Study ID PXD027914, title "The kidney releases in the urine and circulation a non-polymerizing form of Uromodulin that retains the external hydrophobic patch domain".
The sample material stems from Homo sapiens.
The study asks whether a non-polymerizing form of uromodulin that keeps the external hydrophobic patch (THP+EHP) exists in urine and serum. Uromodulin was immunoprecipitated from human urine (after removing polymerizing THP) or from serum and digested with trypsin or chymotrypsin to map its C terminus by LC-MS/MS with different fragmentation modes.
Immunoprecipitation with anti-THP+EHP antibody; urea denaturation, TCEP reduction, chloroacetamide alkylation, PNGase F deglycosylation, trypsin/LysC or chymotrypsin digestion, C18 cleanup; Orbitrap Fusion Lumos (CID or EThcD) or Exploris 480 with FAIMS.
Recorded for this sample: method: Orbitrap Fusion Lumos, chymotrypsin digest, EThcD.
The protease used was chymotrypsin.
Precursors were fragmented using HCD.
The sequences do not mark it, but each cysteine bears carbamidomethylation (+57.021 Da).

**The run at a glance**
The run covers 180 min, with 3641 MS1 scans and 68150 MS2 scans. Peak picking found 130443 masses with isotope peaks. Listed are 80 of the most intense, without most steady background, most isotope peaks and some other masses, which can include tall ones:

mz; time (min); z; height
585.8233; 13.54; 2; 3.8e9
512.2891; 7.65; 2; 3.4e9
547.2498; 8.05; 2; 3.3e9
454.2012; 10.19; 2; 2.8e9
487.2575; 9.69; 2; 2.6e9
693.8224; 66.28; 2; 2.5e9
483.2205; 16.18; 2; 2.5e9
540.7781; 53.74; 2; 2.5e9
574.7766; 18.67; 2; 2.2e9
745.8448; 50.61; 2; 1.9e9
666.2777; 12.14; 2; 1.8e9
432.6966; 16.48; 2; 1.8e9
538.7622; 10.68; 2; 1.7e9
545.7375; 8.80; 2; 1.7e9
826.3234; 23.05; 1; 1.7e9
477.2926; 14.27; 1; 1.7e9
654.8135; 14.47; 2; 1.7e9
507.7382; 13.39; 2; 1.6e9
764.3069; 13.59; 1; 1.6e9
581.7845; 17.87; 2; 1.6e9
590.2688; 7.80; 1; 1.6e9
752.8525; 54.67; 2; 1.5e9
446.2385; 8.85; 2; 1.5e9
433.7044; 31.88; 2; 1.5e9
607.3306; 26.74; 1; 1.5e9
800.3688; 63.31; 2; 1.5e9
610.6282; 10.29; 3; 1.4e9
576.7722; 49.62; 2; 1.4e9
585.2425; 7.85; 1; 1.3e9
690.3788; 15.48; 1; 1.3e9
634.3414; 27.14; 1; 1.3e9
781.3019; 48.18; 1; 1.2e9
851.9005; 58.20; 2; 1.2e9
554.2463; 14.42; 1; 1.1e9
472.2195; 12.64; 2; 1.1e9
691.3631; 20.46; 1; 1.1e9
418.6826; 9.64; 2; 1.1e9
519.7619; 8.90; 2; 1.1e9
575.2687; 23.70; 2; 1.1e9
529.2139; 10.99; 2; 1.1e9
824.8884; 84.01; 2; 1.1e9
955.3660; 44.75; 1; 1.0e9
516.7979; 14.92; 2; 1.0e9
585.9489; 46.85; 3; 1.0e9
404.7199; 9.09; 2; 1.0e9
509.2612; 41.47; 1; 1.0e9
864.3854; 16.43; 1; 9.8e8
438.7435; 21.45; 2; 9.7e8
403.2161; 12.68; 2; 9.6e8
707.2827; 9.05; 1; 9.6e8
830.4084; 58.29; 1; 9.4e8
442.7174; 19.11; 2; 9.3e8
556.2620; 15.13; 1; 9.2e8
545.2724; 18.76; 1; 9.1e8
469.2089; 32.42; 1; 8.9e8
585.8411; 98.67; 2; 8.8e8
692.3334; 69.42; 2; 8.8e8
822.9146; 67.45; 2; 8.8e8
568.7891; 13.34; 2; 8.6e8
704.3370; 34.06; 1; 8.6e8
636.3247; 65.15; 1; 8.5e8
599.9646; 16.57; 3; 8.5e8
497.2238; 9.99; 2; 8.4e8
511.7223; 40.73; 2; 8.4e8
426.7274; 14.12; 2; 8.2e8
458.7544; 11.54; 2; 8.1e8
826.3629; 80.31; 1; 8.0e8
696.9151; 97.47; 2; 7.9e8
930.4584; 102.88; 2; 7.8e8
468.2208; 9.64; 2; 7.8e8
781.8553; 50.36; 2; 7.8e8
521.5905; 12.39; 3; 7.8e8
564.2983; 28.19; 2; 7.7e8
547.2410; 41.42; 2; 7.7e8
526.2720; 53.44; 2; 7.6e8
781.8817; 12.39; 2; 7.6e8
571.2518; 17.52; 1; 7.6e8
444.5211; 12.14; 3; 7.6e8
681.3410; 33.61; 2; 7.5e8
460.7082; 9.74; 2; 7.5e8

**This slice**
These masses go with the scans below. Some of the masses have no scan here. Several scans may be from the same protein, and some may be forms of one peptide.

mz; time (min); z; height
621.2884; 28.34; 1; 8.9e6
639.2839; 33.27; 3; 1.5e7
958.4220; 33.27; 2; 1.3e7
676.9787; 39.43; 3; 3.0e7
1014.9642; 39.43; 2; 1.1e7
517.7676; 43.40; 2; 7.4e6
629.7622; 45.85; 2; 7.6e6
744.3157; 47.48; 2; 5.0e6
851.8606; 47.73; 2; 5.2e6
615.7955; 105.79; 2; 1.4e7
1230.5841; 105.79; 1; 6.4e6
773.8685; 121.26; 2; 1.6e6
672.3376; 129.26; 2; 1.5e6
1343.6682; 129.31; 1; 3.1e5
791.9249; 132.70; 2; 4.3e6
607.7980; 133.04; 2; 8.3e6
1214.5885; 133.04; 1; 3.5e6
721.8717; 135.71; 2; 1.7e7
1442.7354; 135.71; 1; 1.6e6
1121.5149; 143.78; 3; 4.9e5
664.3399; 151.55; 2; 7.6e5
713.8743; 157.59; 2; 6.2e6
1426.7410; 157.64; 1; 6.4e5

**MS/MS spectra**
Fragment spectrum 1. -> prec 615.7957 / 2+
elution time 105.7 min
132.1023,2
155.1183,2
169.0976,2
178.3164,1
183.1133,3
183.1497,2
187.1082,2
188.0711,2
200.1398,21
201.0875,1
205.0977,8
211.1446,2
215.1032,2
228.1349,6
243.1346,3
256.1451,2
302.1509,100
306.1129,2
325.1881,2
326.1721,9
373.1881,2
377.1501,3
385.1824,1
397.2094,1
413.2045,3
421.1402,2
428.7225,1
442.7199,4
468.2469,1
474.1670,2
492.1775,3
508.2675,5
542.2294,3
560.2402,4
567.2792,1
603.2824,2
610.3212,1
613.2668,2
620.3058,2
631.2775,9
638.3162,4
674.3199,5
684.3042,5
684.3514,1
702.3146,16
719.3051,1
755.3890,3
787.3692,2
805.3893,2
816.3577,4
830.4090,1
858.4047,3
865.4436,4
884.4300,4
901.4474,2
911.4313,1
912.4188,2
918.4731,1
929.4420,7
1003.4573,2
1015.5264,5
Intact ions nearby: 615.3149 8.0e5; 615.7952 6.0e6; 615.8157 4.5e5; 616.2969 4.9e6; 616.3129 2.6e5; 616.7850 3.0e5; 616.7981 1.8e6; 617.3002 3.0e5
Labelled peaks:
  205.0977 y1 +W
  302.1509 y2 +P
  373.1881 y3 +A
  1003.4573 y9
  228.1349 b2 +NL
  325.1881 b3 +P
  787.3692 b7
  858.4047 b8 +A
  929.4420 b9 +A
  865.4436 b9-CH4SO
  911.4313 b9-H2O
  912.4188 b9-NH3
  200.1398 a2
  830.4090 a8
  901.4474 a9
  169.0976 internal AP
  183.1497 internal LP-CO
  211.1446 internal LP
  306.1129 internal SM(+15.99)A
  326.1721 internal PLD
  377.1501 internal SM(+15.99)AA
  413.2045 internal PLDS
  421.1402 internal DSM(+15.99)A
  560.2402 internal PLDSM(+15.99)
  631.2775 internal PLDSM(+15.99)A
Match: NLPLDSM(+15.99)AAPW
Probability: 98%
Other possibilities: none close
From: N-acetylmuramoyl-L-alanine amidase (PGLYRP2, Q96PD5)

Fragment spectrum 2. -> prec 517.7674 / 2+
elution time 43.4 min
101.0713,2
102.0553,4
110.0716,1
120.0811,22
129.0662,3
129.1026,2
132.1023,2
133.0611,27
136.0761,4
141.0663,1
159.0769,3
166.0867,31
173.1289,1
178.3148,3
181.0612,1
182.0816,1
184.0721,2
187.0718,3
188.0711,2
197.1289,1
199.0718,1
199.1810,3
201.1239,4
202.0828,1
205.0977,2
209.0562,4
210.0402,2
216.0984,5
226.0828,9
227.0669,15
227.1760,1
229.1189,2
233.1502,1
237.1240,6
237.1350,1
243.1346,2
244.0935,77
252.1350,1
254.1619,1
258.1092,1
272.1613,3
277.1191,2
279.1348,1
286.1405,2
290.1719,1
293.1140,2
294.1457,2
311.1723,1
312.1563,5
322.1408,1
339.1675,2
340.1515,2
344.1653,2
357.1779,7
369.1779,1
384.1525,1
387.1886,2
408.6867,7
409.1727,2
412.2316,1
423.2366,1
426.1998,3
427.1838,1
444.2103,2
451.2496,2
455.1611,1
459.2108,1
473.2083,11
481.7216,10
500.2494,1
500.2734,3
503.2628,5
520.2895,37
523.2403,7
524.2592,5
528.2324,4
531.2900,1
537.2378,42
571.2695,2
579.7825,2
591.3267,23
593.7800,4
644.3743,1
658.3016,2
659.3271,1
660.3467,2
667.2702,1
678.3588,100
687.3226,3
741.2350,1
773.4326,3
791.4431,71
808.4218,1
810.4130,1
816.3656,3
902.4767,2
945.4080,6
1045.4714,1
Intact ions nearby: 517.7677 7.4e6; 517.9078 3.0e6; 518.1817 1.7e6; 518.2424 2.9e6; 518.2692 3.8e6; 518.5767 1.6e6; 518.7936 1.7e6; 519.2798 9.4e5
Labelled peaks:
  166.0867 y1 +F
  423.2366 y3 +RT
  520.2895 y4 +P
  591.3267 y5 +A
  678.3588 y6 +S
  791.4431 y7 +L
  244.0935 b2 +DQ
  357.1779 b3 +L
  444.2103 b4 +S
  503.2628 y4-NH3
  252.1350 y4-NH3^2
  660.3467 y6-H2O
  773.4326 y7-H2O
  902.4767 y8-NH3
  451.2496 y8-H2O^2
  226.0828 b2-H2O
  227.0669 b2-NH3
  339.1675 b3-H2O
  340.1515 b3-NH3
  426.1998 b4-H2O
  427.1838 b4-NH3
  216.0984 a2
  141.0663 internal SA-H2O
  159.0769 internal SA
  173.1289 internal LS-CO
  201.1239 internal LS
  254.1619 internal PR
  272.1613 internal LSA
  412.2316 internal SAPR
  101.0713 Q immonium
  120.0811 F immonium
Match: DQLSAPRTF
Probability: 99%
Other possibilities: none close
From: N-acetylmuramoyl-L-alanine amidase (PGLYRP2, Q96PD5)

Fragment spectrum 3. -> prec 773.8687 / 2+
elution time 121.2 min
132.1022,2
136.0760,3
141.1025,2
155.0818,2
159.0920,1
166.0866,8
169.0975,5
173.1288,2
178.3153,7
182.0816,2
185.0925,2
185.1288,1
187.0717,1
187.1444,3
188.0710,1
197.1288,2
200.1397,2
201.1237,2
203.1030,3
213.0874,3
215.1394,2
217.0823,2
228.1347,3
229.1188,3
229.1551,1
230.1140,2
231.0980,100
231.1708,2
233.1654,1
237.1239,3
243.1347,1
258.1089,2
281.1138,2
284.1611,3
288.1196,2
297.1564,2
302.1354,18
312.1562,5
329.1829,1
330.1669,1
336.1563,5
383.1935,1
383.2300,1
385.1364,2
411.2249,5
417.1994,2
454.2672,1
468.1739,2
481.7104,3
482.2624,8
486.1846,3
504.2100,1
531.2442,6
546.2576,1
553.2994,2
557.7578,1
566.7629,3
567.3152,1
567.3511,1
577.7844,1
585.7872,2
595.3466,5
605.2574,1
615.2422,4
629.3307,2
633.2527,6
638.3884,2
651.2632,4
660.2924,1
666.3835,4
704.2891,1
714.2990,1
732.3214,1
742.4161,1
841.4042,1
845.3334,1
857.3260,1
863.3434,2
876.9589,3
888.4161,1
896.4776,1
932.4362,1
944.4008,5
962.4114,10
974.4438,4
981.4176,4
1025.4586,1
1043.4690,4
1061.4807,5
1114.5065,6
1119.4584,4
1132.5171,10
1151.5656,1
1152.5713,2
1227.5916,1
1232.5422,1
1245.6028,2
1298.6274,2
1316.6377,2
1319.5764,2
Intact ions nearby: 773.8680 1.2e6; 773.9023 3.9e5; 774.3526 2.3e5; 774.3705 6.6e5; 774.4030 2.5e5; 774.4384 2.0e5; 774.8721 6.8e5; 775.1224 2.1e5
Labelled peaks:
  302.1354 y3 +APD
  896.4776 y9
  231.0980 b2 +ET
  288.1196 b3 +G
  651.2632 b6 +DTF
  863.3434 b8 +PD
  962.4114 b9 +V
  1061.4807 b10 +V
  1132.5171 b11 +A
  1245.6028 b12 +I
  1316.6377 b13 +A
  567.3152 y6-H2O
  666.3835 y7-H2O
  213.0874 b2-H2O
  385.1364 b4-H2O
  486.1846 b5-H2O
  633.2527 b6-H2O
  845.3334 b8-H2O
  944.4008 b9-H2O
  1043.4690 b10-H2O
  1114.5065 b11-H2O
  1227.5916 b12-H2O
  1298.6274 b13-H2O
  203.1030 a2
  141.1025 internal AP-CO
  169.0975 internal AP
  185.1288 internal AI
  217.0823 internal DT
  312.1562 internal PDV
  411.2249 internal PDVV
  482.2624 internal PDVVA
  595.3466 internal PDVVAI
Match: ETGDTFPDVVAIAPD
Probability: 99%
Other possibilities: none close
From: N-acetylmuramoyl-L-alanine amidase (PGLYRP2, Q96PD5)

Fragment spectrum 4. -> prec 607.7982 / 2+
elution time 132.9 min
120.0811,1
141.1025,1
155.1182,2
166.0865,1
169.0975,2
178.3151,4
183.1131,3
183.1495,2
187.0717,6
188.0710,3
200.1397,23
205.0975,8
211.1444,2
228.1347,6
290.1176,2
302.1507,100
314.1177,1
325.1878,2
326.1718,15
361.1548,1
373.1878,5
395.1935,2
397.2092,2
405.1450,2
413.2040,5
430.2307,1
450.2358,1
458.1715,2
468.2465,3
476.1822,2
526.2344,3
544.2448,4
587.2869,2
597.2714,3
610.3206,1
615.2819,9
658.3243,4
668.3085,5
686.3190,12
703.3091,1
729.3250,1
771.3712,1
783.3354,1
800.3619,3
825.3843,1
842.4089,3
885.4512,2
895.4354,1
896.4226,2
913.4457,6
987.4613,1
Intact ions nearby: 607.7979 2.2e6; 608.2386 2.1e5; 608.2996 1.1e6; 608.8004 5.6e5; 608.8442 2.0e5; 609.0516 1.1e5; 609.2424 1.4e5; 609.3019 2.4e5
Relative to scan 1, the neutral mass is about 16.00 Da lighter. Recurring here: scan 1's b2, b3, y1, y2 and y3. Shifted by that mass: that scan's b7 to 771.3712, b8 to 842.4089, b9 to 913.4457, y9 to 987.4613.
Labelled peaks:
  205.0975 y1 +W
  302.1507 y2 +P
  373.1878 y3 +A
  987.4613 y9
  228.1347 b2 +NL
  325.1878 b3 +P
  771.3712 b7
  842.4089 b8 +A
  913.4457 b9 +A
  825.3843 b8-NH3
  895.4354 b9-H2O
  896.4226 b9-NH3
  200.1397 a2
  885.4512 a9
  141.1025 internal AP-CO
  169.0975 internal AP
  183.1495 internal LP-CO
  211.1444 internal LP
  290.1176 internal SMA
  326.1718 internal PLD
  361.1548 internal SMAA
  405.1450 internal DSMA
  413.2040 internal PLDS
  544.2448 internal PLDSM
  615.2819 internal PLDSMA
Match: NLPLDSMAAPW
Probability: 99%
Other possibilities: none close
From: N-acetylmuramoyl-L-alanine amidase (PGLYRP2, Q96PD5)

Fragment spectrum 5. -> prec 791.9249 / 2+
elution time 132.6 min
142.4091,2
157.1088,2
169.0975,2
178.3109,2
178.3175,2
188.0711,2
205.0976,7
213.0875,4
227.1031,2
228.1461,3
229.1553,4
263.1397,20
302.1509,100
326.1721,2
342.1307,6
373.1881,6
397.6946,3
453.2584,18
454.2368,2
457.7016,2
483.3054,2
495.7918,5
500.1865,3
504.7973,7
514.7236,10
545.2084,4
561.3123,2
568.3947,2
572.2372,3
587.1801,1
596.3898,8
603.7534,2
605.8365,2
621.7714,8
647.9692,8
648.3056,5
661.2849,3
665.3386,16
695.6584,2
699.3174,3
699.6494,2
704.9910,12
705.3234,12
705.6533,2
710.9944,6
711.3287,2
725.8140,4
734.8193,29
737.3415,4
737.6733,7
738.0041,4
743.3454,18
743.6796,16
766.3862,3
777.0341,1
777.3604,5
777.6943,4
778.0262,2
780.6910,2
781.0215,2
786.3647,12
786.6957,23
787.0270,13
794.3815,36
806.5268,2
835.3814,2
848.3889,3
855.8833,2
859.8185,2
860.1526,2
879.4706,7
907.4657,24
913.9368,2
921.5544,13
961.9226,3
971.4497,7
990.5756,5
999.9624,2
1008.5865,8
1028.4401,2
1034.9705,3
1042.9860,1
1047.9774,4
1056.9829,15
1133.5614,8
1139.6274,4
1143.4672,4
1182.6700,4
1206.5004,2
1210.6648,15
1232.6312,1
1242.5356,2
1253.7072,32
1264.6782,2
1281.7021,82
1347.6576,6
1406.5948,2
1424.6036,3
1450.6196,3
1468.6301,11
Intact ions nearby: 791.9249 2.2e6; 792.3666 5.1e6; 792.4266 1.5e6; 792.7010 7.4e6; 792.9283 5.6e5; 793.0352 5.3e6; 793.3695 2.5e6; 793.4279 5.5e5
Compared with scan 4, this peptide measures about 368.25 Da heavier. Shared peaks include that scan's y1, y2 and y3. Moved by the same mass: scan 4's b2 to 596.3898 (b5 here), b7 to 1139.6274 (b10 here), b8 to 1210.6648 (b11 here), b9 to 1281.7021 (b12 here).
Labelled peaks:
  205.0976 y1 +W
  302.1509 y2 +P
  373.1881 y3 +A
  483.3054 b4
  596.3898 b5 +L
  806.5268 b7 +PL
  921.5544 b8 +D
  1008.5865 b9 +S
  504.7973 b9^2
  1139.6274 b10 +M
  1210.6648 b11 +A
  605.8365 b11^2
  1281.7021 b12 +A
  990.5756 b9-H2O
  495.7918 b9-H2O^2
  561.3123 b10-H2O^2
  1264.6782 b12-NH3
  568.3947 a5
  1182.6700 a11
  1253.7072 a12
  326.1721 internal PLD
Match: RVINLPLDSMAAPW
Probability: 99%
Other possibilities: none close
From: N-acetylmuramoyl-L-alanine amidase (PGLYRP2, Q96PD5)

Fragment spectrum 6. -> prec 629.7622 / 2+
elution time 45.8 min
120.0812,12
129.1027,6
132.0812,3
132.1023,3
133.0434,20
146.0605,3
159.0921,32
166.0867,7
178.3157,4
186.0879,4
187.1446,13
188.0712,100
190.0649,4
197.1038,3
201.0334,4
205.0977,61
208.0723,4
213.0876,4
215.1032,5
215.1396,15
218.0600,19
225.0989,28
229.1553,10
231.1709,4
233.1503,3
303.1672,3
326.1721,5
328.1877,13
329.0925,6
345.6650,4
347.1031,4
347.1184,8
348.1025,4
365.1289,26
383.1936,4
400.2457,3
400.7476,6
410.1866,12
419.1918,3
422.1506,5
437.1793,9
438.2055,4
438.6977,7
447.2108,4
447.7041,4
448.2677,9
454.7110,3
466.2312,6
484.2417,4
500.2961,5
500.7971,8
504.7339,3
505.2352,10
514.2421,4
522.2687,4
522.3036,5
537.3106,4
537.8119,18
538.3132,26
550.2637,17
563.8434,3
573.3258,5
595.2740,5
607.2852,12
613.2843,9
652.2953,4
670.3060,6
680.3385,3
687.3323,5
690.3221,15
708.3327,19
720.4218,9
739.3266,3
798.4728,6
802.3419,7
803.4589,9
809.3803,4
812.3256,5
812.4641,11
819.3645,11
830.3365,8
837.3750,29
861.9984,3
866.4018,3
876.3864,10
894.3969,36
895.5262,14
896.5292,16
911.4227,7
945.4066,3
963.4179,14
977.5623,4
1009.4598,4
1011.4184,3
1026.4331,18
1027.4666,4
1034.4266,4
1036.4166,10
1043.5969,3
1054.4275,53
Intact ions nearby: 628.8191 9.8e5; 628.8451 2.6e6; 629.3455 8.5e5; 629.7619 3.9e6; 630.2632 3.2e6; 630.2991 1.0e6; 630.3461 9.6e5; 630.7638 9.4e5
Labelled peaks:
  205.0977 y1 +W
  365.1289 y2 +C
  422.1506 y3 +G
  1034.4266 y9
  225.0989 b2 +SH
  437.1793 b4 +PD
  550.2637 b5 +L
  607.2852 b6 +G
  708.3327 b7 +T
  837.3750 b8 +E
  419.1918 b8^2
  894.3969 b9 +G
  447.7041 b9^2
  1054.4275 b10 +C
  347.1184 y2-H2O
  690.3221 b7-H2O
  345.6650 b7-H2O^2
  819.3645 b8-H2O
  410.1866 b8-H2O^2
  876.3864 b9-H2O
  438.6977 b9-H2O^2
  1036.4166 b10-H2O
  197.1038 a2
  522.2687 a5
  680.3385 a7
  809.3803 a8
  866.4018 a9
  1026.4331 a10
  190.0649 internal GC-CO
  213.0876 internal PD
  218.0600 internal GC
  326.1721 internal PDL
  329.0925 internal EGC-H2O
  347.1031 internal EGC
  383.1936 internal PDLG
  484.2417 internal PDLGT
  613.2843 internal PDLGTE
  133.0434 C(cam) immonium
  159.0921 W immonium
Match: SHPDLGTEGCW
Probability: 99%
Other possibilities: none close
From: N-acetylmuramoyl-L-alanine amidase (PGLYRP2, Q96PD5)

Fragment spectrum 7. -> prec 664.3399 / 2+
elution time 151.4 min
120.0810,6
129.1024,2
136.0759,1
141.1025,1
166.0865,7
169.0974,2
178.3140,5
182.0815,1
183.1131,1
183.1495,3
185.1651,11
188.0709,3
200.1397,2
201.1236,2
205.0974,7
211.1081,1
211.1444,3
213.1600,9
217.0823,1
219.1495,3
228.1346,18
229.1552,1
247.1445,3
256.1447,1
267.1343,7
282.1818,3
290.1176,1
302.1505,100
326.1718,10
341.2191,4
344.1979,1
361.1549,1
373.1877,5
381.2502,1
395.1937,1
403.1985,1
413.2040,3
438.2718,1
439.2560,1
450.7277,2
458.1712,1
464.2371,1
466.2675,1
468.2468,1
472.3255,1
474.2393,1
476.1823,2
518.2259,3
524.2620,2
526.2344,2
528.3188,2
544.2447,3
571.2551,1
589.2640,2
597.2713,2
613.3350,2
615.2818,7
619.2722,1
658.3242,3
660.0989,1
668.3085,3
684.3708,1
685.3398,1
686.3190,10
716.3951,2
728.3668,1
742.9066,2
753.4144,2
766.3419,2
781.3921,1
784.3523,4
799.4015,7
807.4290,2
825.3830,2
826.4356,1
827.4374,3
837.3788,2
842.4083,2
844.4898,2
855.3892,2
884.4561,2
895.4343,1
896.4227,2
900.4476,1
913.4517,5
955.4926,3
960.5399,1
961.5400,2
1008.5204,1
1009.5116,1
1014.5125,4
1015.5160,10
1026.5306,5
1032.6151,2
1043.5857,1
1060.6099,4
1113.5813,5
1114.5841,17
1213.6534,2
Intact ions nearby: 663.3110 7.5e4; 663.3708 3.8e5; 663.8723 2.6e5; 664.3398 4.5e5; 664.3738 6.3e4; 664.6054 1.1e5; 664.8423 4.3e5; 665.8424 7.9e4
Compared with scan 4, the neutral mass is about 113.08 Da heavier. Recurring here: that scan's y1, y2 and y3. Moved by the same mass: that scan's b2 to 341.2191 (b3 here), b3 to 438.2718 (b4 here), b7 to 884.4561 (b8 here), b8 to 955.4926 (b9 here), b9 to 1026.5306 (b10 here).
Labelled peaks:
  205.0974 y1 +W
  302.1505 y2 +P
  373.1877 y3 +A
  228.1346 b2 +IN
  341.2191 b3 +L
  438.2718 b4 +P
  753.4144 b7 +LDS
  884.4561 b8 +M
  955.4926 b9 +A
  1026.5306 b10 +A
  211.1081 b2-NH3
  1008.5204 b10-H2O
  1009.5116 b10-NH3
  200.1397 a2
  290.1176 internal SMA
  326.1718 internal PLD
  361.1549 internal SMAA
  413.2040 internal PLDS
  439.2560 internal LPLD
  544.2447 internal PLDSM
  615.2818 internal PLDSMA
Match: INLPLDSMAAPW
Probability: 99%
Other possibilities: none close
From: N-acetylmuramoyl-L-alanine amidase (PGLYRP2, Q96PD5)

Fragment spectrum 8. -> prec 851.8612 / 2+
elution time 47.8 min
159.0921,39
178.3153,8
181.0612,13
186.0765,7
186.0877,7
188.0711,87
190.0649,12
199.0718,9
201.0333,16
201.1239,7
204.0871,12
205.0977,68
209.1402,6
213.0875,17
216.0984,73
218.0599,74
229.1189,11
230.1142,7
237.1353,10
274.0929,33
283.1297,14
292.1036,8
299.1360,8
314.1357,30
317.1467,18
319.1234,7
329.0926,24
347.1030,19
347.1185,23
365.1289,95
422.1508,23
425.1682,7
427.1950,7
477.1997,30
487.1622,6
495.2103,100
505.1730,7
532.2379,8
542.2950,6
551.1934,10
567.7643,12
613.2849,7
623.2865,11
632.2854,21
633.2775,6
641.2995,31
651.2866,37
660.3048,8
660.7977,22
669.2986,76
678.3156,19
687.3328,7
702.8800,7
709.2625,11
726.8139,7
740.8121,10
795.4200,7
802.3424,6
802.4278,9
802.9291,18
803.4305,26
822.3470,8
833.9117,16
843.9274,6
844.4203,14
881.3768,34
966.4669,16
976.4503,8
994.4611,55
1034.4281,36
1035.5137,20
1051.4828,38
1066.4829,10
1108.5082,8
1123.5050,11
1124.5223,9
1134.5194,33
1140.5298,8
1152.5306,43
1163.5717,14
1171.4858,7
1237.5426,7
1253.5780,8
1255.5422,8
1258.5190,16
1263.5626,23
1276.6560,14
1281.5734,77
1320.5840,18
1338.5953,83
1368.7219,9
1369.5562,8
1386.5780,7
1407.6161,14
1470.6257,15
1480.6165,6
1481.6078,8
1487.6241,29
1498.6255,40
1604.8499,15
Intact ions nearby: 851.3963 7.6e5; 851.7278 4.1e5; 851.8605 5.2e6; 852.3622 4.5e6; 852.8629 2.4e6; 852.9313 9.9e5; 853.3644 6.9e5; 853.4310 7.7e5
Compared with scan 6, the neutral mass is about 444.20 Da heavier. Shared peaks include scan 6's y1, y2, y3 and y9. Moved by the same mass: scan 6's b2 to 669.2986 (b6 here), b4 to 881.3768 (b8 here), b5 to 994.4611 (b9 here), b6 to 1051.4828 (b10 here), b7 to 1152.5306 (b11 here).
Labelled peaks:
  205.0977 y1 +W
  365.1289 y2 +C
  422.1508 y3 +G
  551.1934 y4 +E
  709.2625 y6 +GT
  822.3470 y7 +L
  1034.4281 y9 +PD
  1171.4858 y10 +H
  1258.5190 y11 +S
  1386.5780 y12 +Q
  1487.6241 y13 +T
  216.0984 b2 +SQ
  317.1467 b3 +T
  532.2379 b5 +QS
  669.2986 b6 +H
  881.3768 b8 +PD
  994.4611 b9 +L
  1051.4828 b10 +G
  1152.5306 b11 +T
  1281.5734 b12 +E
  1338.5953 b13 +G
  1498.6255 b14 +C
  347.1185 y2-H2O
  1369.5562 y12-NH3
  199.0718 b2-NH3
  299.1360 b3-H2O
  427.1950 b4-H2O
  651.2866 b6-H2O
  976.4503 b9-H2O
  1134.5194 b11-H2O
  567.7643 b11-H2O^2
  1263.5626 b12-H2O
  632.2854 b12-H2O^2
  1320.5840 b13-H2O
  660.7977 b13-H2O^2
  1480.6165 b14-H2O
  1481.6078 b14-NH3
  740.8121 b14-H2O^2
  641.2995 a6
  966.4669 a9
  1253.5780 a12
  1470.6257 a14
  190.0649 internal GC-CO
  201.1239 internal DL-CO
  213.0875 internal PD
  218.0599 internal GC
  229.1189 internal DL
  230.1142 internal QT
  329.0926 internal EGC-H2O
  347.1030 internal EGC
  613.2849 internal PDLGTE
  159.0921 W immonium
Match: SQTQSHPDLGTEGCW
Probability: 99%
Other possibilities: none close
From: N-acetylmuramoyl-L-alanine amidase (PGLYRP2, Q96PD5)

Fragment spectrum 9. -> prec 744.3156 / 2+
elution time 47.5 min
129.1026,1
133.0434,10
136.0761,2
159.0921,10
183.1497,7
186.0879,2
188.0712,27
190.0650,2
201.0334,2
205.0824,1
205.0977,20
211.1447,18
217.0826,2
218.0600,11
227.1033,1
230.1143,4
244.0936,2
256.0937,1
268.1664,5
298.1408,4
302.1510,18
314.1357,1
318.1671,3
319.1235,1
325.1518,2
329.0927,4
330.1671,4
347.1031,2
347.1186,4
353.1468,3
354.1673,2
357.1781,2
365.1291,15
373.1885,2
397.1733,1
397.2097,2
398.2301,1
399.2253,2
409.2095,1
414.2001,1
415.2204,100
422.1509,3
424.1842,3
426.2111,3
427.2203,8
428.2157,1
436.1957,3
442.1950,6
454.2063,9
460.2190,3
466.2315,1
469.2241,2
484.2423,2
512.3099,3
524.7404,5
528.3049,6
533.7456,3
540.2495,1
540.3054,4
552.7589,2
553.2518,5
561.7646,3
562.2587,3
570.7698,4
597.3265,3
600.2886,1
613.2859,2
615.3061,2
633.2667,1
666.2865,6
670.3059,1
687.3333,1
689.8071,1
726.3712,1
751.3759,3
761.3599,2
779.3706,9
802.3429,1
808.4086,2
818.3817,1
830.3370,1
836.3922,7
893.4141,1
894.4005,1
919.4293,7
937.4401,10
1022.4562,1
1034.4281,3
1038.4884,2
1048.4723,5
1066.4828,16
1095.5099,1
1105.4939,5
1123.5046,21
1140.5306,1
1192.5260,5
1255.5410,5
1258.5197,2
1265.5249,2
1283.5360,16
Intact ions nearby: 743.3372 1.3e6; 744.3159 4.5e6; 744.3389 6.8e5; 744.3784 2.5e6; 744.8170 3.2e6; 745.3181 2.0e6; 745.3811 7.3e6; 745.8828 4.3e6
Compared with scan 8, this peptide measures about 215.09 Da lighter. Shared peaks include that scan's y1, y2, y3, y9 and y11. Shifted by that mass: scan 8's b6 to 454.2063 (b4 here), b8 to 666.2865 (b6 here), b9 to 779.3706 (b7 here), b10 to 836.3922 (b8 here), b11 to 937.4401 (b9 here).
Labelled peaks:
  205.0977 y1 +W
  365.1291 y2 +C
  422.1509 y3 +G
  1034.4281 y9
  1258.5197 y11 +SH
  230.1143 b2 +TQ
  454.2063 b4 +SH
  666.2865 b6 +PD
  779.3706 b7 +L
  836.3922 b8 +G
  937.4401 b9 +T
  469.2241 b9^2
  1066.4828 b10 +E
  533.7456 b10^2
  1123.5046 b11 +G
  562.2587 b11^2
  1283.5360 b12 +C
  347.1186 y2-H2O
  436.1957 b4-H2O
  761.3599 b7-H2O
  818.3817 b8-H2O
  919.4293 b9-H2O
  460.2190 b9-H2O^2
  1048.4723 b10-H2O
  524.7404 b10-H2O^2
  1105.4939 b11-H2O
  553.2518 b11-H2O^2
  1265.5249 b12-H2O
  633.2667 b12-H2O^2
  426.2111 a4
  751.3759 a7
  1038.4884 a10
  1095.5099 a11
  1255.5410 a12
  329.0927 internal EGC-H2O
  347.1031 internal EGC
  484.2423 internal PDLGT
  613.2859 internal PDLGTE
  133.0434 C(cam) immonium
  159.0921 W immonium
Match: TQSHPDLGTEGCW
Probability: 99%
Other possibilities: none close
From: N-acetylmuramoyl-L-alanine amidase (PGLYRP2, Q96PD5)

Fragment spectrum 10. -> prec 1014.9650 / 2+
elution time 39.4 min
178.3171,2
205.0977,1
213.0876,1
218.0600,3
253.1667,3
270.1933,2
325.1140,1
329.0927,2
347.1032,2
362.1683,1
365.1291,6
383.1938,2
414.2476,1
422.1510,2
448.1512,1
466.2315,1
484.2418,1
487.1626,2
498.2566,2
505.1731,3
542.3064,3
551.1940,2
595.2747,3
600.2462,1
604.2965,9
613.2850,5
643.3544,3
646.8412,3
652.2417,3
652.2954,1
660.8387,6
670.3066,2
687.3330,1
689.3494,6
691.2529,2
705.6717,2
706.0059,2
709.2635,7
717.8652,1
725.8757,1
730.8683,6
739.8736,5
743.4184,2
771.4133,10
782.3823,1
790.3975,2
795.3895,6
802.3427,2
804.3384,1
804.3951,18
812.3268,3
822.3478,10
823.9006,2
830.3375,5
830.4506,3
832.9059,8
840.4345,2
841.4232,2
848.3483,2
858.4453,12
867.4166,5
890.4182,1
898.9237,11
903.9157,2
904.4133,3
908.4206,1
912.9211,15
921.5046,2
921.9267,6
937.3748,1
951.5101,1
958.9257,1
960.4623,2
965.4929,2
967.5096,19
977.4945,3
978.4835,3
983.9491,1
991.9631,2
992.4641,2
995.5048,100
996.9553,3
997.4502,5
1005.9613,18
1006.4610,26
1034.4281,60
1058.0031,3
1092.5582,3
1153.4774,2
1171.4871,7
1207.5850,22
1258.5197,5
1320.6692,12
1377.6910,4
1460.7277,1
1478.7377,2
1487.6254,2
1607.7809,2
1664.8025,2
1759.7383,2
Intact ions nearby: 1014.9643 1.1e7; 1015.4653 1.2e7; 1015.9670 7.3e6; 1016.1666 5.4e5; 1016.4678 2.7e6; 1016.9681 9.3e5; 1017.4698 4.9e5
Against scan 8, this peptide measures about 326.21 Da heavier. Shared peaks include that scan's y3, y4, y6, y7, y9, y10, y11 and y13. Moved by the same mass: that scan's b2 to 542.3064 (b5 here), b3 to 643.3544 (b6 here), b5 to 858.4453 (b8 here), b6 to 995.5048 (b9 here), b8 to 1207.5850 (b11 here).
Labelled peaks:
  205.0977 y1 +W
  365.1291 y2 +C
  422.1510 y3 +G
  551.1940 y4 +E
  652.2417 y5 +T
  709.2635 y6 +G
  822.3478 y7 +L
  937.3748 y8 +D
  1034.4281 y9 +P
  1171.4871 y10 +H
  1258.5197 y11 +S
  1487.6254 y13 +TQ
  1759.7383 y16 +GSQ
  270.1933 b2 +LR
  414.2476 b4 +GS
  542.3064 b5 +Q
  643.3544 b6 +T
  771.4133 b7 +Q
  858.4453 b8 +S
  995.5048 b9 +H
  498.2566 b9^2
  1092.5582 b10 +P
  1207.5850 b11 +D
  604.2965 b11^2
  1320.6692 b12 +L
  660.8387 b12^2
  1377.6910 b13 +G
  689.3494 b13^2
  1478.7377 b14 +T
  739.8736 b14^2
  1607.7809 b15 +E
  804.3951 b15^2
  1664.8025 b16 +G
  832.9059 b16^2
  912.9211 b17^2 +C
  691.2529 y6-H2O
  804.3384 y7-H2O
  1153.4774 y10-H2O
  253.1667 b2-NH3
  840.4345 b8-H2O
  841.4232 b8-NH3
  977.4945 b9-H2O
  978.4835 b9-NH3
  1460.7277 b14-H2O
  730.8683 b14-H2O^2
  795.3895 b15-H2O^2
  823.9006 b16-H2O^2
  903.9157 b17-H2O^2
  904.4133 b17-NH3^2
  743.4184 a7
  830.4506 a8
  967.5096 a9
  1005.9613 prec-H2O^2
  1006.4610 prec-NH3^2
  213.0876 internal PD
  218.0600 internal GC
  329.0927 internal EGC-H2O
  347.1032 internal EGC
  383.1938 internal PDLG
  448.1512 internal TEGC
  484.2418 internal PDLGT
  613.2850 internal PDLGTE
Match: LRGSQTQSHPDLGTEGCW
Probability: 99%
Other possibilities: none close
From: N-acetylmuramoyl-L-alanine amidase (PGLYRP2, Q96PD5)

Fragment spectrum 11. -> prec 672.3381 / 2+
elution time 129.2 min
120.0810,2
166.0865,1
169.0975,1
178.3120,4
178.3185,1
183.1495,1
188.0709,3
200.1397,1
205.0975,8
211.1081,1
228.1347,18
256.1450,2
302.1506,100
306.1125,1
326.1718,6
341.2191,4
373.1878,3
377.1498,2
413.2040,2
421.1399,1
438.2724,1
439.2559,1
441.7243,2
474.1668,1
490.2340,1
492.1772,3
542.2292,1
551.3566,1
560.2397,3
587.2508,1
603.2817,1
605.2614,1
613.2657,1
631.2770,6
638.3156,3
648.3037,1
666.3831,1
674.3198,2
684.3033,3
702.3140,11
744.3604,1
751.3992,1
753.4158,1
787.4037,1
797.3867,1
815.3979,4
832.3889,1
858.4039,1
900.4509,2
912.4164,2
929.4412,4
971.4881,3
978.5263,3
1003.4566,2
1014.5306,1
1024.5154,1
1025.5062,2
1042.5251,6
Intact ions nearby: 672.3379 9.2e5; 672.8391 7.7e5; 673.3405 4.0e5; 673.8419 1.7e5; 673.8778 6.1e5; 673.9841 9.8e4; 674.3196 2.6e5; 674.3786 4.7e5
Relative to scan 7, the neutral mass is about 16.00 Da heavier. Recurring here: that scan's b2, b3, b4, b7, y1, y2 and y3. Moved by the same mass: that scan's b8 to 900.4509, b9 to 971.4881, b10 to 1042.5251.
Labelled peaks:
  205.0975 y1 +W
  302.1506 y2 +P
  373.1878 y3 +A
  1003.4566 y9
  228.1347 b2 +IN
  341.2191 b3 +L
  438.2724 b4 +P
  551.3566 b5 +L
  666.3831 b6 +D
  753.4158 b7 +S
  900.4509 b8 +M(+15.99)
  971.4881 b9 +A
  1042.5251 b10 +A
  211.1081 b2-NH3
  978.5263 b10-CH4SO
  1024.5154 b10-H2O
  1025.5062 b10-NH3
  200.1397 a2
  1014.5306 a10
  169.0975 internal AP
  306.1125 internal SM(+15.99)A
  326.1718 internal PLD
  377.1498 internal SM(+15.99)AA
  413.2040 internal PLDS
  421.1399 internal DSM(+15.99)A
  439.2559 internal LPLD
  560.2397 internal PLDSM(+15.99)
  631.2770 internal PLDSM(+15.99)A
Match: INLPLDSM(+15.99)AAPW
Probability: 99%
Other possibilities: none close
From: N-acetylmuramoyl-L-alanine amidase (PGLYRP2, Q96PD5)

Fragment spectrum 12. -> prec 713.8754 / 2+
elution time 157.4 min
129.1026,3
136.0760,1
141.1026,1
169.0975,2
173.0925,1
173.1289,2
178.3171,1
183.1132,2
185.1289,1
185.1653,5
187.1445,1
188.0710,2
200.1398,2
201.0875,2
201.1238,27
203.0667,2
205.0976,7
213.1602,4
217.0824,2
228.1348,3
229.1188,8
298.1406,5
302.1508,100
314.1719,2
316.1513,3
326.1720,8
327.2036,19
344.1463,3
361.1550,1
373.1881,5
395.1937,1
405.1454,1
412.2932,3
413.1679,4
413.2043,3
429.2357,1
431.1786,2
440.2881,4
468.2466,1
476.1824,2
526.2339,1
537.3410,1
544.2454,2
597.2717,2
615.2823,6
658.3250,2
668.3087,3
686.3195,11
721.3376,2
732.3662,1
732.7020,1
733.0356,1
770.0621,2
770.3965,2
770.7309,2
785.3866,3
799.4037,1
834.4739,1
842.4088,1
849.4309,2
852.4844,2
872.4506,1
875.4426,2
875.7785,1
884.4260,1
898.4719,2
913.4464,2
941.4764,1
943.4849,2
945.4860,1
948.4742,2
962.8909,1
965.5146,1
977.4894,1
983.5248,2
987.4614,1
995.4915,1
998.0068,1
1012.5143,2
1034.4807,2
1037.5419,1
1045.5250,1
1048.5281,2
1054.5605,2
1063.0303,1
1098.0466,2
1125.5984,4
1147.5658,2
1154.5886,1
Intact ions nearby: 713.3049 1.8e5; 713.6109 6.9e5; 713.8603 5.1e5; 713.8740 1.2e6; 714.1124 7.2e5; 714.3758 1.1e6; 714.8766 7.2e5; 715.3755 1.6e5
Compared with scan 7, this peptide measures about 99.07 Da heavier. Shared peaks include scan 7's y1, y2 and y3. Moved by the same mass: scan 7's b2 to 327.2036 (b3 here), b3 to 440.2881 (b4 here), b4 to 537.3410 (b5 here), b7 to 852.4844 (b8 here), b8 to 983.5248 (b9 here).
Labelled peaks:
  205.0976 y1 +W
  302.1508 y2 +P
  373.1881 y3 +A
  987.4614 y9
  213.1602 b2 +VI
  327.2036 b3 +N
  440.2881 b4 +L
  537.3410 b5 +P
  852.4844 b8 +LDS
  983.5248 b9 +M
  1054.5605 b10 +A
  1125.5984 b11 +A
  834.4739 b8-H2O
  965.5146 b9-H2O
  1037.5419 b10-NH3
  185.1653 a2
  412.2932 a4
  141.1026 internal AP-CO
  169.0975 internal AP
  200.1398 internal IN-CO
  201.1238 internal LD-CO
  203.0667 internal DS
  228.1348 internal IN
  229.1188 internal LD
  298.1406 internal LDS-H2O
  316.1513 internal LDS
  326.1720 internal PLD
  361.1550 internal SMAA
  405.1454 internal DSMA
  413.2043 internal PLDS
  544.2454 internal PLDSM
  615.2823 internal PLDSMA
Match: VINLPLDSMAAPW
Probability: 99%
Other possibilities: none close
From: N-acetylmuramoyl-L-alanine amidase (PGLYRP2, Q96PD5)

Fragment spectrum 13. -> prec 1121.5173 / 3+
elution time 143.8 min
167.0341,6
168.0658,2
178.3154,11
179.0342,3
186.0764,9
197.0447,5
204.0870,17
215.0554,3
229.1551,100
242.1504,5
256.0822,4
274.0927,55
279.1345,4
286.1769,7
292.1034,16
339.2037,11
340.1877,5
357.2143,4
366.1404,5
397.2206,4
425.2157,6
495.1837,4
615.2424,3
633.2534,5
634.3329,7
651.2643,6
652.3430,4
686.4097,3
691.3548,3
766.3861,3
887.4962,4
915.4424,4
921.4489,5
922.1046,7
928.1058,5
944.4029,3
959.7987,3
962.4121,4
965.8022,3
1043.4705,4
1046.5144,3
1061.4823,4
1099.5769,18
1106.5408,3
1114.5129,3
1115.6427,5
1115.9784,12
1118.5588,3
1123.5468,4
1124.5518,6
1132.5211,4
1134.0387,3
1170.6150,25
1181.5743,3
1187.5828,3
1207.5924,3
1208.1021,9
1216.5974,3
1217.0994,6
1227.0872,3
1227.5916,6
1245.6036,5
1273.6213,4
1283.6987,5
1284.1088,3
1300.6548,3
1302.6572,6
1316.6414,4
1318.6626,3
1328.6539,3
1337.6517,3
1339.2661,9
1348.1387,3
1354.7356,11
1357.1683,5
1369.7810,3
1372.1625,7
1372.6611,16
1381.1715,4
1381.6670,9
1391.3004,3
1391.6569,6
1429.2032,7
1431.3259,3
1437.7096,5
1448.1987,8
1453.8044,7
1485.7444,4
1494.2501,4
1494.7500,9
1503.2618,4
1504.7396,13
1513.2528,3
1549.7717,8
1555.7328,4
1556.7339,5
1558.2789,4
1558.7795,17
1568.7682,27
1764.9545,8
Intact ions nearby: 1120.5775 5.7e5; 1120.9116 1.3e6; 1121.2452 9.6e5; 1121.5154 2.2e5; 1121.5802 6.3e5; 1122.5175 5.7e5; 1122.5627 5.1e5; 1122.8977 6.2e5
Labelled peaks: no assignments
Match: no confident match

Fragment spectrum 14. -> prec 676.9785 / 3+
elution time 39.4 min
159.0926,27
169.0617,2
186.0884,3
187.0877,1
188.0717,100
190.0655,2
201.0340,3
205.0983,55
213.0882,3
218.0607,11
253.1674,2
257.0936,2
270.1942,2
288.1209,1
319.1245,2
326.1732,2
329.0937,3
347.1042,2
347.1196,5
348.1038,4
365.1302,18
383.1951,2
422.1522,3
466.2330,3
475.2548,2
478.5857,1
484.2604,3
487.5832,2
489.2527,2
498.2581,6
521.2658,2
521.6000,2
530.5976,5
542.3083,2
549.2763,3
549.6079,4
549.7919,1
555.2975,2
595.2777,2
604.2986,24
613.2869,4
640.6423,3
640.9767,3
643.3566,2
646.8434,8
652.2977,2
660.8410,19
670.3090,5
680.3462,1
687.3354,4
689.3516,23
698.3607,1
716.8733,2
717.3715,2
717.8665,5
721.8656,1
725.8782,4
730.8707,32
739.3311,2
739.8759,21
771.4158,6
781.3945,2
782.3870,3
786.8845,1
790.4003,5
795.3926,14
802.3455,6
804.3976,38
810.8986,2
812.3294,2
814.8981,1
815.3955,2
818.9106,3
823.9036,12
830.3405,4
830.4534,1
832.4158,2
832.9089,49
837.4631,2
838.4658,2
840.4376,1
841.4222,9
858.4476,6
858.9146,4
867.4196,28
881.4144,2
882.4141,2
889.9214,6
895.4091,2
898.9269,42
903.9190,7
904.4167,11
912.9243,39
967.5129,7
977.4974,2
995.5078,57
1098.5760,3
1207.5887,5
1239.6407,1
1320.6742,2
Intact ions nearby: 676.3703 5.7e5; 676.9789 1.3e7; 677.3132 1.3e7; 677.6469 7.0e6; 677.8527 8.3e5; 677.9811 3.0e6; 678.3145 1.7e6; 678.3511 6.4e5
Same neutral mass as scan 10, in a different charge state and at about the same time. Recurring here: scan 10's b13^2, b14^2, b15^2, b16^2, b17^2, y1, y2 and y3.
Labelled peaks:
  205.0983 y1 +W
  365.1302 y2 +C
  422.1522 y3 +G
  270.1942 b2 +LR
  542.3083 b5 +GSQ
  643.3566 b6 +T
  771.4158 b7 +Q
  858.4476 b8 +S
  995.5078 b9 +H
  498.2581 b9^2
  1207.5887 b11 +PD
  604.2986 b11^2
  1320.6742 b12 +L
  660.8410 b12^2
  689.3516 b13^2 +G
  739.8759 b14^2 +T
  804.3976 b15^2 +E
  832.9089 b16^2 +G
  912.9243 b17^2 +C
  187.0877 y1-H2O
  347.1196 y2-H2O
  253.1674 b2-NH3
  840.4376 b8-H2O
  841.4222 b8-NH3
  977.4974 b9-H2O
  489.2527 b9-H2O^2
  680.3462 b13-H2O^2
  730.8707 b14-H2O^2
  795.3926 b15-H2O^2
  823.9036 b16-H2O^2
  903.9190 b17-H2O^2
  904.4167 b17-NH3^2
  830.4534 a8
  967.5129 a9
  190.0655 internal GC-CO
  213.0882 internal PD
  218.0607 internal GC
  288.1209 internal GTE
  326.1732 internal PDL
  329.0937 internal EGC-H2O
  347.1042 internal EGC
  383.1951 internal PDLG
  613.2869 internal PDLGTE
  159.0926 W immonium
Match: LRGSQTQSHPDLGTEGCW
Probability: 99%
Other possibilities: none close
From: N-acetylmuramoyl-L-alanine amidase (PGLYRP2, Q96PD5)

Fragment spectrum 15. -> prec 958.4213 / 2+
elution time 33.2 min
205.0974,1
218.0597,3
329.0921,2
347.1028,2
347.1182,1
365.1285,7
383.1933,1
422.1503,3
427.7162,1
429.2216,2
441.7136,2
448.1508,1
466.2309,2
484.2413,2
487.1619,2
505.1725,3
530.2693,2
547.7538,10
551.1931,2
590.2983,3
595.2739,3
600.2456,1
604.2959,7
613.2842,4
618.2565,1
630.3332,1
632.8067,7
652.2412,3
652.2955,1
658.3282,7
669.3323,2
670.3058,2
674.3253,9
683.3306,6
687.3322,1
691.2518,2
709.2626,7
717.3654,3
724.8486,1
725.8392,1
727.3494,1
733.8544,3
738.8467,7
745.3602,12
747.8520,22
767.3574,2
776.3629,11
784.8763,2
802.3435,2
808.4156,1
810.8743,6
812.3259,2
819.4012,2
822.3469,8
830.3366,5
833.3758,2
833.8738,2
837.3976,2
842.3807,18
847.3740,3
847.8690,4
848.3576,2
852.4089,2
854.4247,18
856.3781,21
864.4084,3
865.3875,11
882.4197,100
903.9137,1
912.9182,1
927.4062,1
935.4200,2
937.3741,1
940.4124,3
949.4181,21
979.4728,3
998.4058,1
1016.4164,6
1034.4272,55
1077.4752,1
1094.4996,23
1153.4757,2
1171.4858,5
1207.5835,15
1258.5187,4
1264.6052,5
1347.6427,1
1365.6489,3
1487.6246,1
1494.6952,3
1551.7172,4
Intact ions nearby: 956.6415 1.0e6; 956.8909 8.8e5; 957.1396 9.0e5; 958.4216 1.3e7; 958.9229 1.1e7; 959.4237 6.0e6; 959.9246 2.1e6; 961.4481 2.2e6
Compared with scan 14, this peptide measures about 113.09 Da lighter. The peaks in common include that scan's y1, y2 and y3. Moved by the same mass: scan 14's b5 to 429.2216 (b4 here), b6 to 530.2693 (b5 here), b7 to 658.3282 (b6 here), b8 to 745.3602 (b7 here), b9 to 882.4197 (b8 here).
Labelled peaks:
  205.0974 y1 +W
  365.1285 y2 +C
  422.1503 y3 +G
  551.1931 y4 +E
  652.2412 y5 +T
  709.2626 y6 +G
  822.3469 y7 +L
  937.3741 y8 +D
  1034.4272 y9 +P
  1171.4858 y10 +H
  1258.5187 y11 +S
  1487.6246 y13 +TQ
  429.2216 b4
  530.2693 b5 +T
  658.3282 b6 +Q
  745.3602 b7 +S
  882.4197 b8 +H
  441.7136 b8^2
  979.4728 b9 +P
  1094.4996 b10 +D
  547.7538 b10^2
  1207.5835 b11 +L
  604.2959 b11^2
  1264.6052 b12 +G
  632.8067 b12^2
  1365.6489 b13 +T
  683.3306 b13^2
  1494.6952 b14 +E
  747.8520 b14^2
  1551.7172 b15 +G
  776.3629 b15^2
  856.3781 b16^2 +C
  347.1182 y2-H2O
  691.2518 y6-H2O
  1016.4164 y9-H2O
  1153.4757 y10-H2O
  727.3494 b7-H2O
  864.4084 b8-H2O
  865.3875 b8-NH3
  1077.4752 b10-NH3
  1347.6427 b13-H2O
  674.3253 b13-H2O^2
  738.8467 b14-H2O^2
  767.3574 b15-H2O^2
  847.3740 b16-H2O^2
  847.8690 b16-NH3^2
  630.3332 a6
  717.3654 a7
  854.4247 a8
  949.4181 prec-H2O^2
  218.0597 internal GC
  329.0921 internal EGC-H2O
  347.1028 internal EGC
  383.1933 internal PDLG
  448.1508 internal TEGC
  484.2413 internal PDLGT
  613.2842 internal PDLGTE
Match: RGSQTQSHPDLGTEGCW
Probability: 99%
Other possibilities: none close
From: N-acetylmuramoyl-L-alanine amidase (PGLYRP2, Q96PD5)

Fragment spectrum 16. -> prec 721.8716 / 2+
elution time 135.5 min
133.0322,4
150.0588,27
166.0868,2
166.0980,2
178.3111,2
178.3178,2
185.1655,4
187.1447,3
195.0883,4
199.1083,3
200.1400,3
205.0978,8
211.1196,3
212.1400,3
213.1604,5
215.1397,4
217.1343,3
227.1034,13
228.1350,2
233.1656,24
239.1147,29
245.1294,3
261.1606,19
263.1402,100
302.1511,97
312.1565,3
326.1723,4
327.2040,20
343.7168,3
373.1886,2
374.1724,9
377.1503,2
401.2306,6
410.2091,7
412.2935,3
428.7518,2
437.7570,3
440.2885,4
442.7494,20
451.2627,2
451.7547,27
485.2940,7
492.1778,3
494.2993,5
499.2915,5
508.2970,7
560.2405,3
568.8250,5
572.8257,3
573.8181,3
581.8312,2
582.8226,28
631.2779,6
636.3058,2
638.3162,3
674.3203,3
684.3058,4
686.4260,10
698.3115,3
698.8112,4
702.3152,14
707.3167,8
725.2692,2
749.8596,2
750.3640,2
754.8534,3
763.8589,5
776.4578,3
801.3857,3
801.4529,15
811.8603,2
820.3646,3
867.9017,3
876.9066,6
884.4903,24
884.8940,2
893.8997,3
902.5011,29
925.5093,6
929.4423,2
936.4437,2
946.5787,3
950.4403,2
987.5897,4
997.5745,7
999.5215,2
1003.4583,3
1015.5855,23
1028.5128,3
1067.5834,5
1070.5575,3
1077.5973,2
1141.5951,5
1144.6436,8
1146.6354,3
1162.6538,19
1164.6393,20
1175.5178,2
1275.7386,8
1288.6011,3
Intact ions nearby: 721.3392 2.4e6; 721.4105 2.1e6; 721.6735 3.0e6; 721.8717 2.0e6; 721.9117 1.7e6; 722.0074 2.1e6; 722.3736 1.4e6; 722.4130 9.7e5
Against scan 12, the neutral mass is about 15.99 Da heavier. Recurring here: scan 12's b2, b3, b4, y1, y2 and y3. Moved by the same mass: that scan's b9 to 999.5215, b10 to 1070.5575, b11 to 1141.5951, y9 to 1003.4583.
Labelled peaks:
  205.0978 y1 +W
  302.1511 y2 +P
  373.1886 y3 +A
  1003.4583 y9
  213.1604 b2 +VI
  327.2040 b3 +N
  440.2885 b4 +L
  999.5215 b9
  1070.5575 b10 +A
  1141.5951 b11 +A
  1077.5973 b11-CH4SO
  185.1655 a2
  412.2935 a4
Match: VINLPLDSM(+15.99)AAPW
Probability: 98%
Other possibilities: none close
From: N-acetylmuramoyl-L-alanine amidase (PGLYRP2, Q96PD5)

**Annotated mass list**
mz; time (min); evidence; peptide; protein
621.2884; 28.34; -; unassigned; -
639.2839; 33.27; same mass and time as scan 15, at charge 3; RGSQTQSHPDLGTEGCW; PGLYRP2
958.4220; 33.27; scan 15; RGSQTQSHPDLGTEGCW; PGLYRP2
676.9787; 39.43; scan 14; LRGSQTQSHPDLGTEGCW; PGLYRP2
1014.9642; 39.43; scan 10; LRGSQTQSHPDLGTEGCW; PGLYRP2
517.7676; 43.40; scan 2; DQLSAPRTF; PGLYRP2
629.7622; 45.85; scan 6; SHPDLGTEGCW; PGLYRP2
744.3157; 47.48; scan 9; TQSHPDLGTEGCW; PGLYRP2
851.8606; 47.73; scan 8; SQTQSHPDLGTEGCW; PGLYRP2
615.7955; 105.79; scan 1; NLPLDSM(+15.99)AAPW; PGLYRP2
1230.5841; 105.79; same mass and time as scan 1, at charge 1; NLPLDSM(+15.99)AAPW; PGLYRP2
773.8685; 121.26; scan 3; ETGDTFPDVVAIAPD; PGLYRP2
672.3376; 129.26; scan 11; INLPLDSM(+15.99)AAPW; PGLYRP2
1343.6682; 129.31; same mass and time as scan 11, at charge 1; INLPLDSM(+15.99)AAPW; PGLYRP2
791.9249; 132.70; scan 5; RVINLPLDSMAAPW; PGLYRP2
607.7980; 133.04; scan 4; NLPLDSMAAPW; PGLYRP2
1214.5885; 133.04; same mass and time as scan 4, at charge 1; NLPLDSMAAPW; PGLYRP2
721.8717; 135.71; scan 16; VINLPLDSM(+15.99)AAPW; PGLYRP2
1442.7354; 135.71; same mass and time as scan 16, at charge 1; VINLPLDSM(+15.99)AAPW; PGLYRP2
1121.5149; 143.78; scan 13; unassigned; -
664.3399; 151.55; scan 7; INLPLDSMAAPW; PGLYRP2
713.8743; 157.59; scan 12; VINLPLDSMAAPW; PGLYRP2
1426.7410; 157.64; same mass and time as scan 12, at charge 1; VINLPLDSMAAPW; PGLYRP2

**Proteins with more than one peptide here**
- Scans 1, 2, 3, 4, 5, 6, 7, 8, 9, 10, 11, 12, 14, 15 and 16: 11 peptides of N-acetylmuramoyl-L-alanine amidase (PGLYRP2, Q96PD5). These scans cover residues 136-164 and 232-258 of its 576 residues.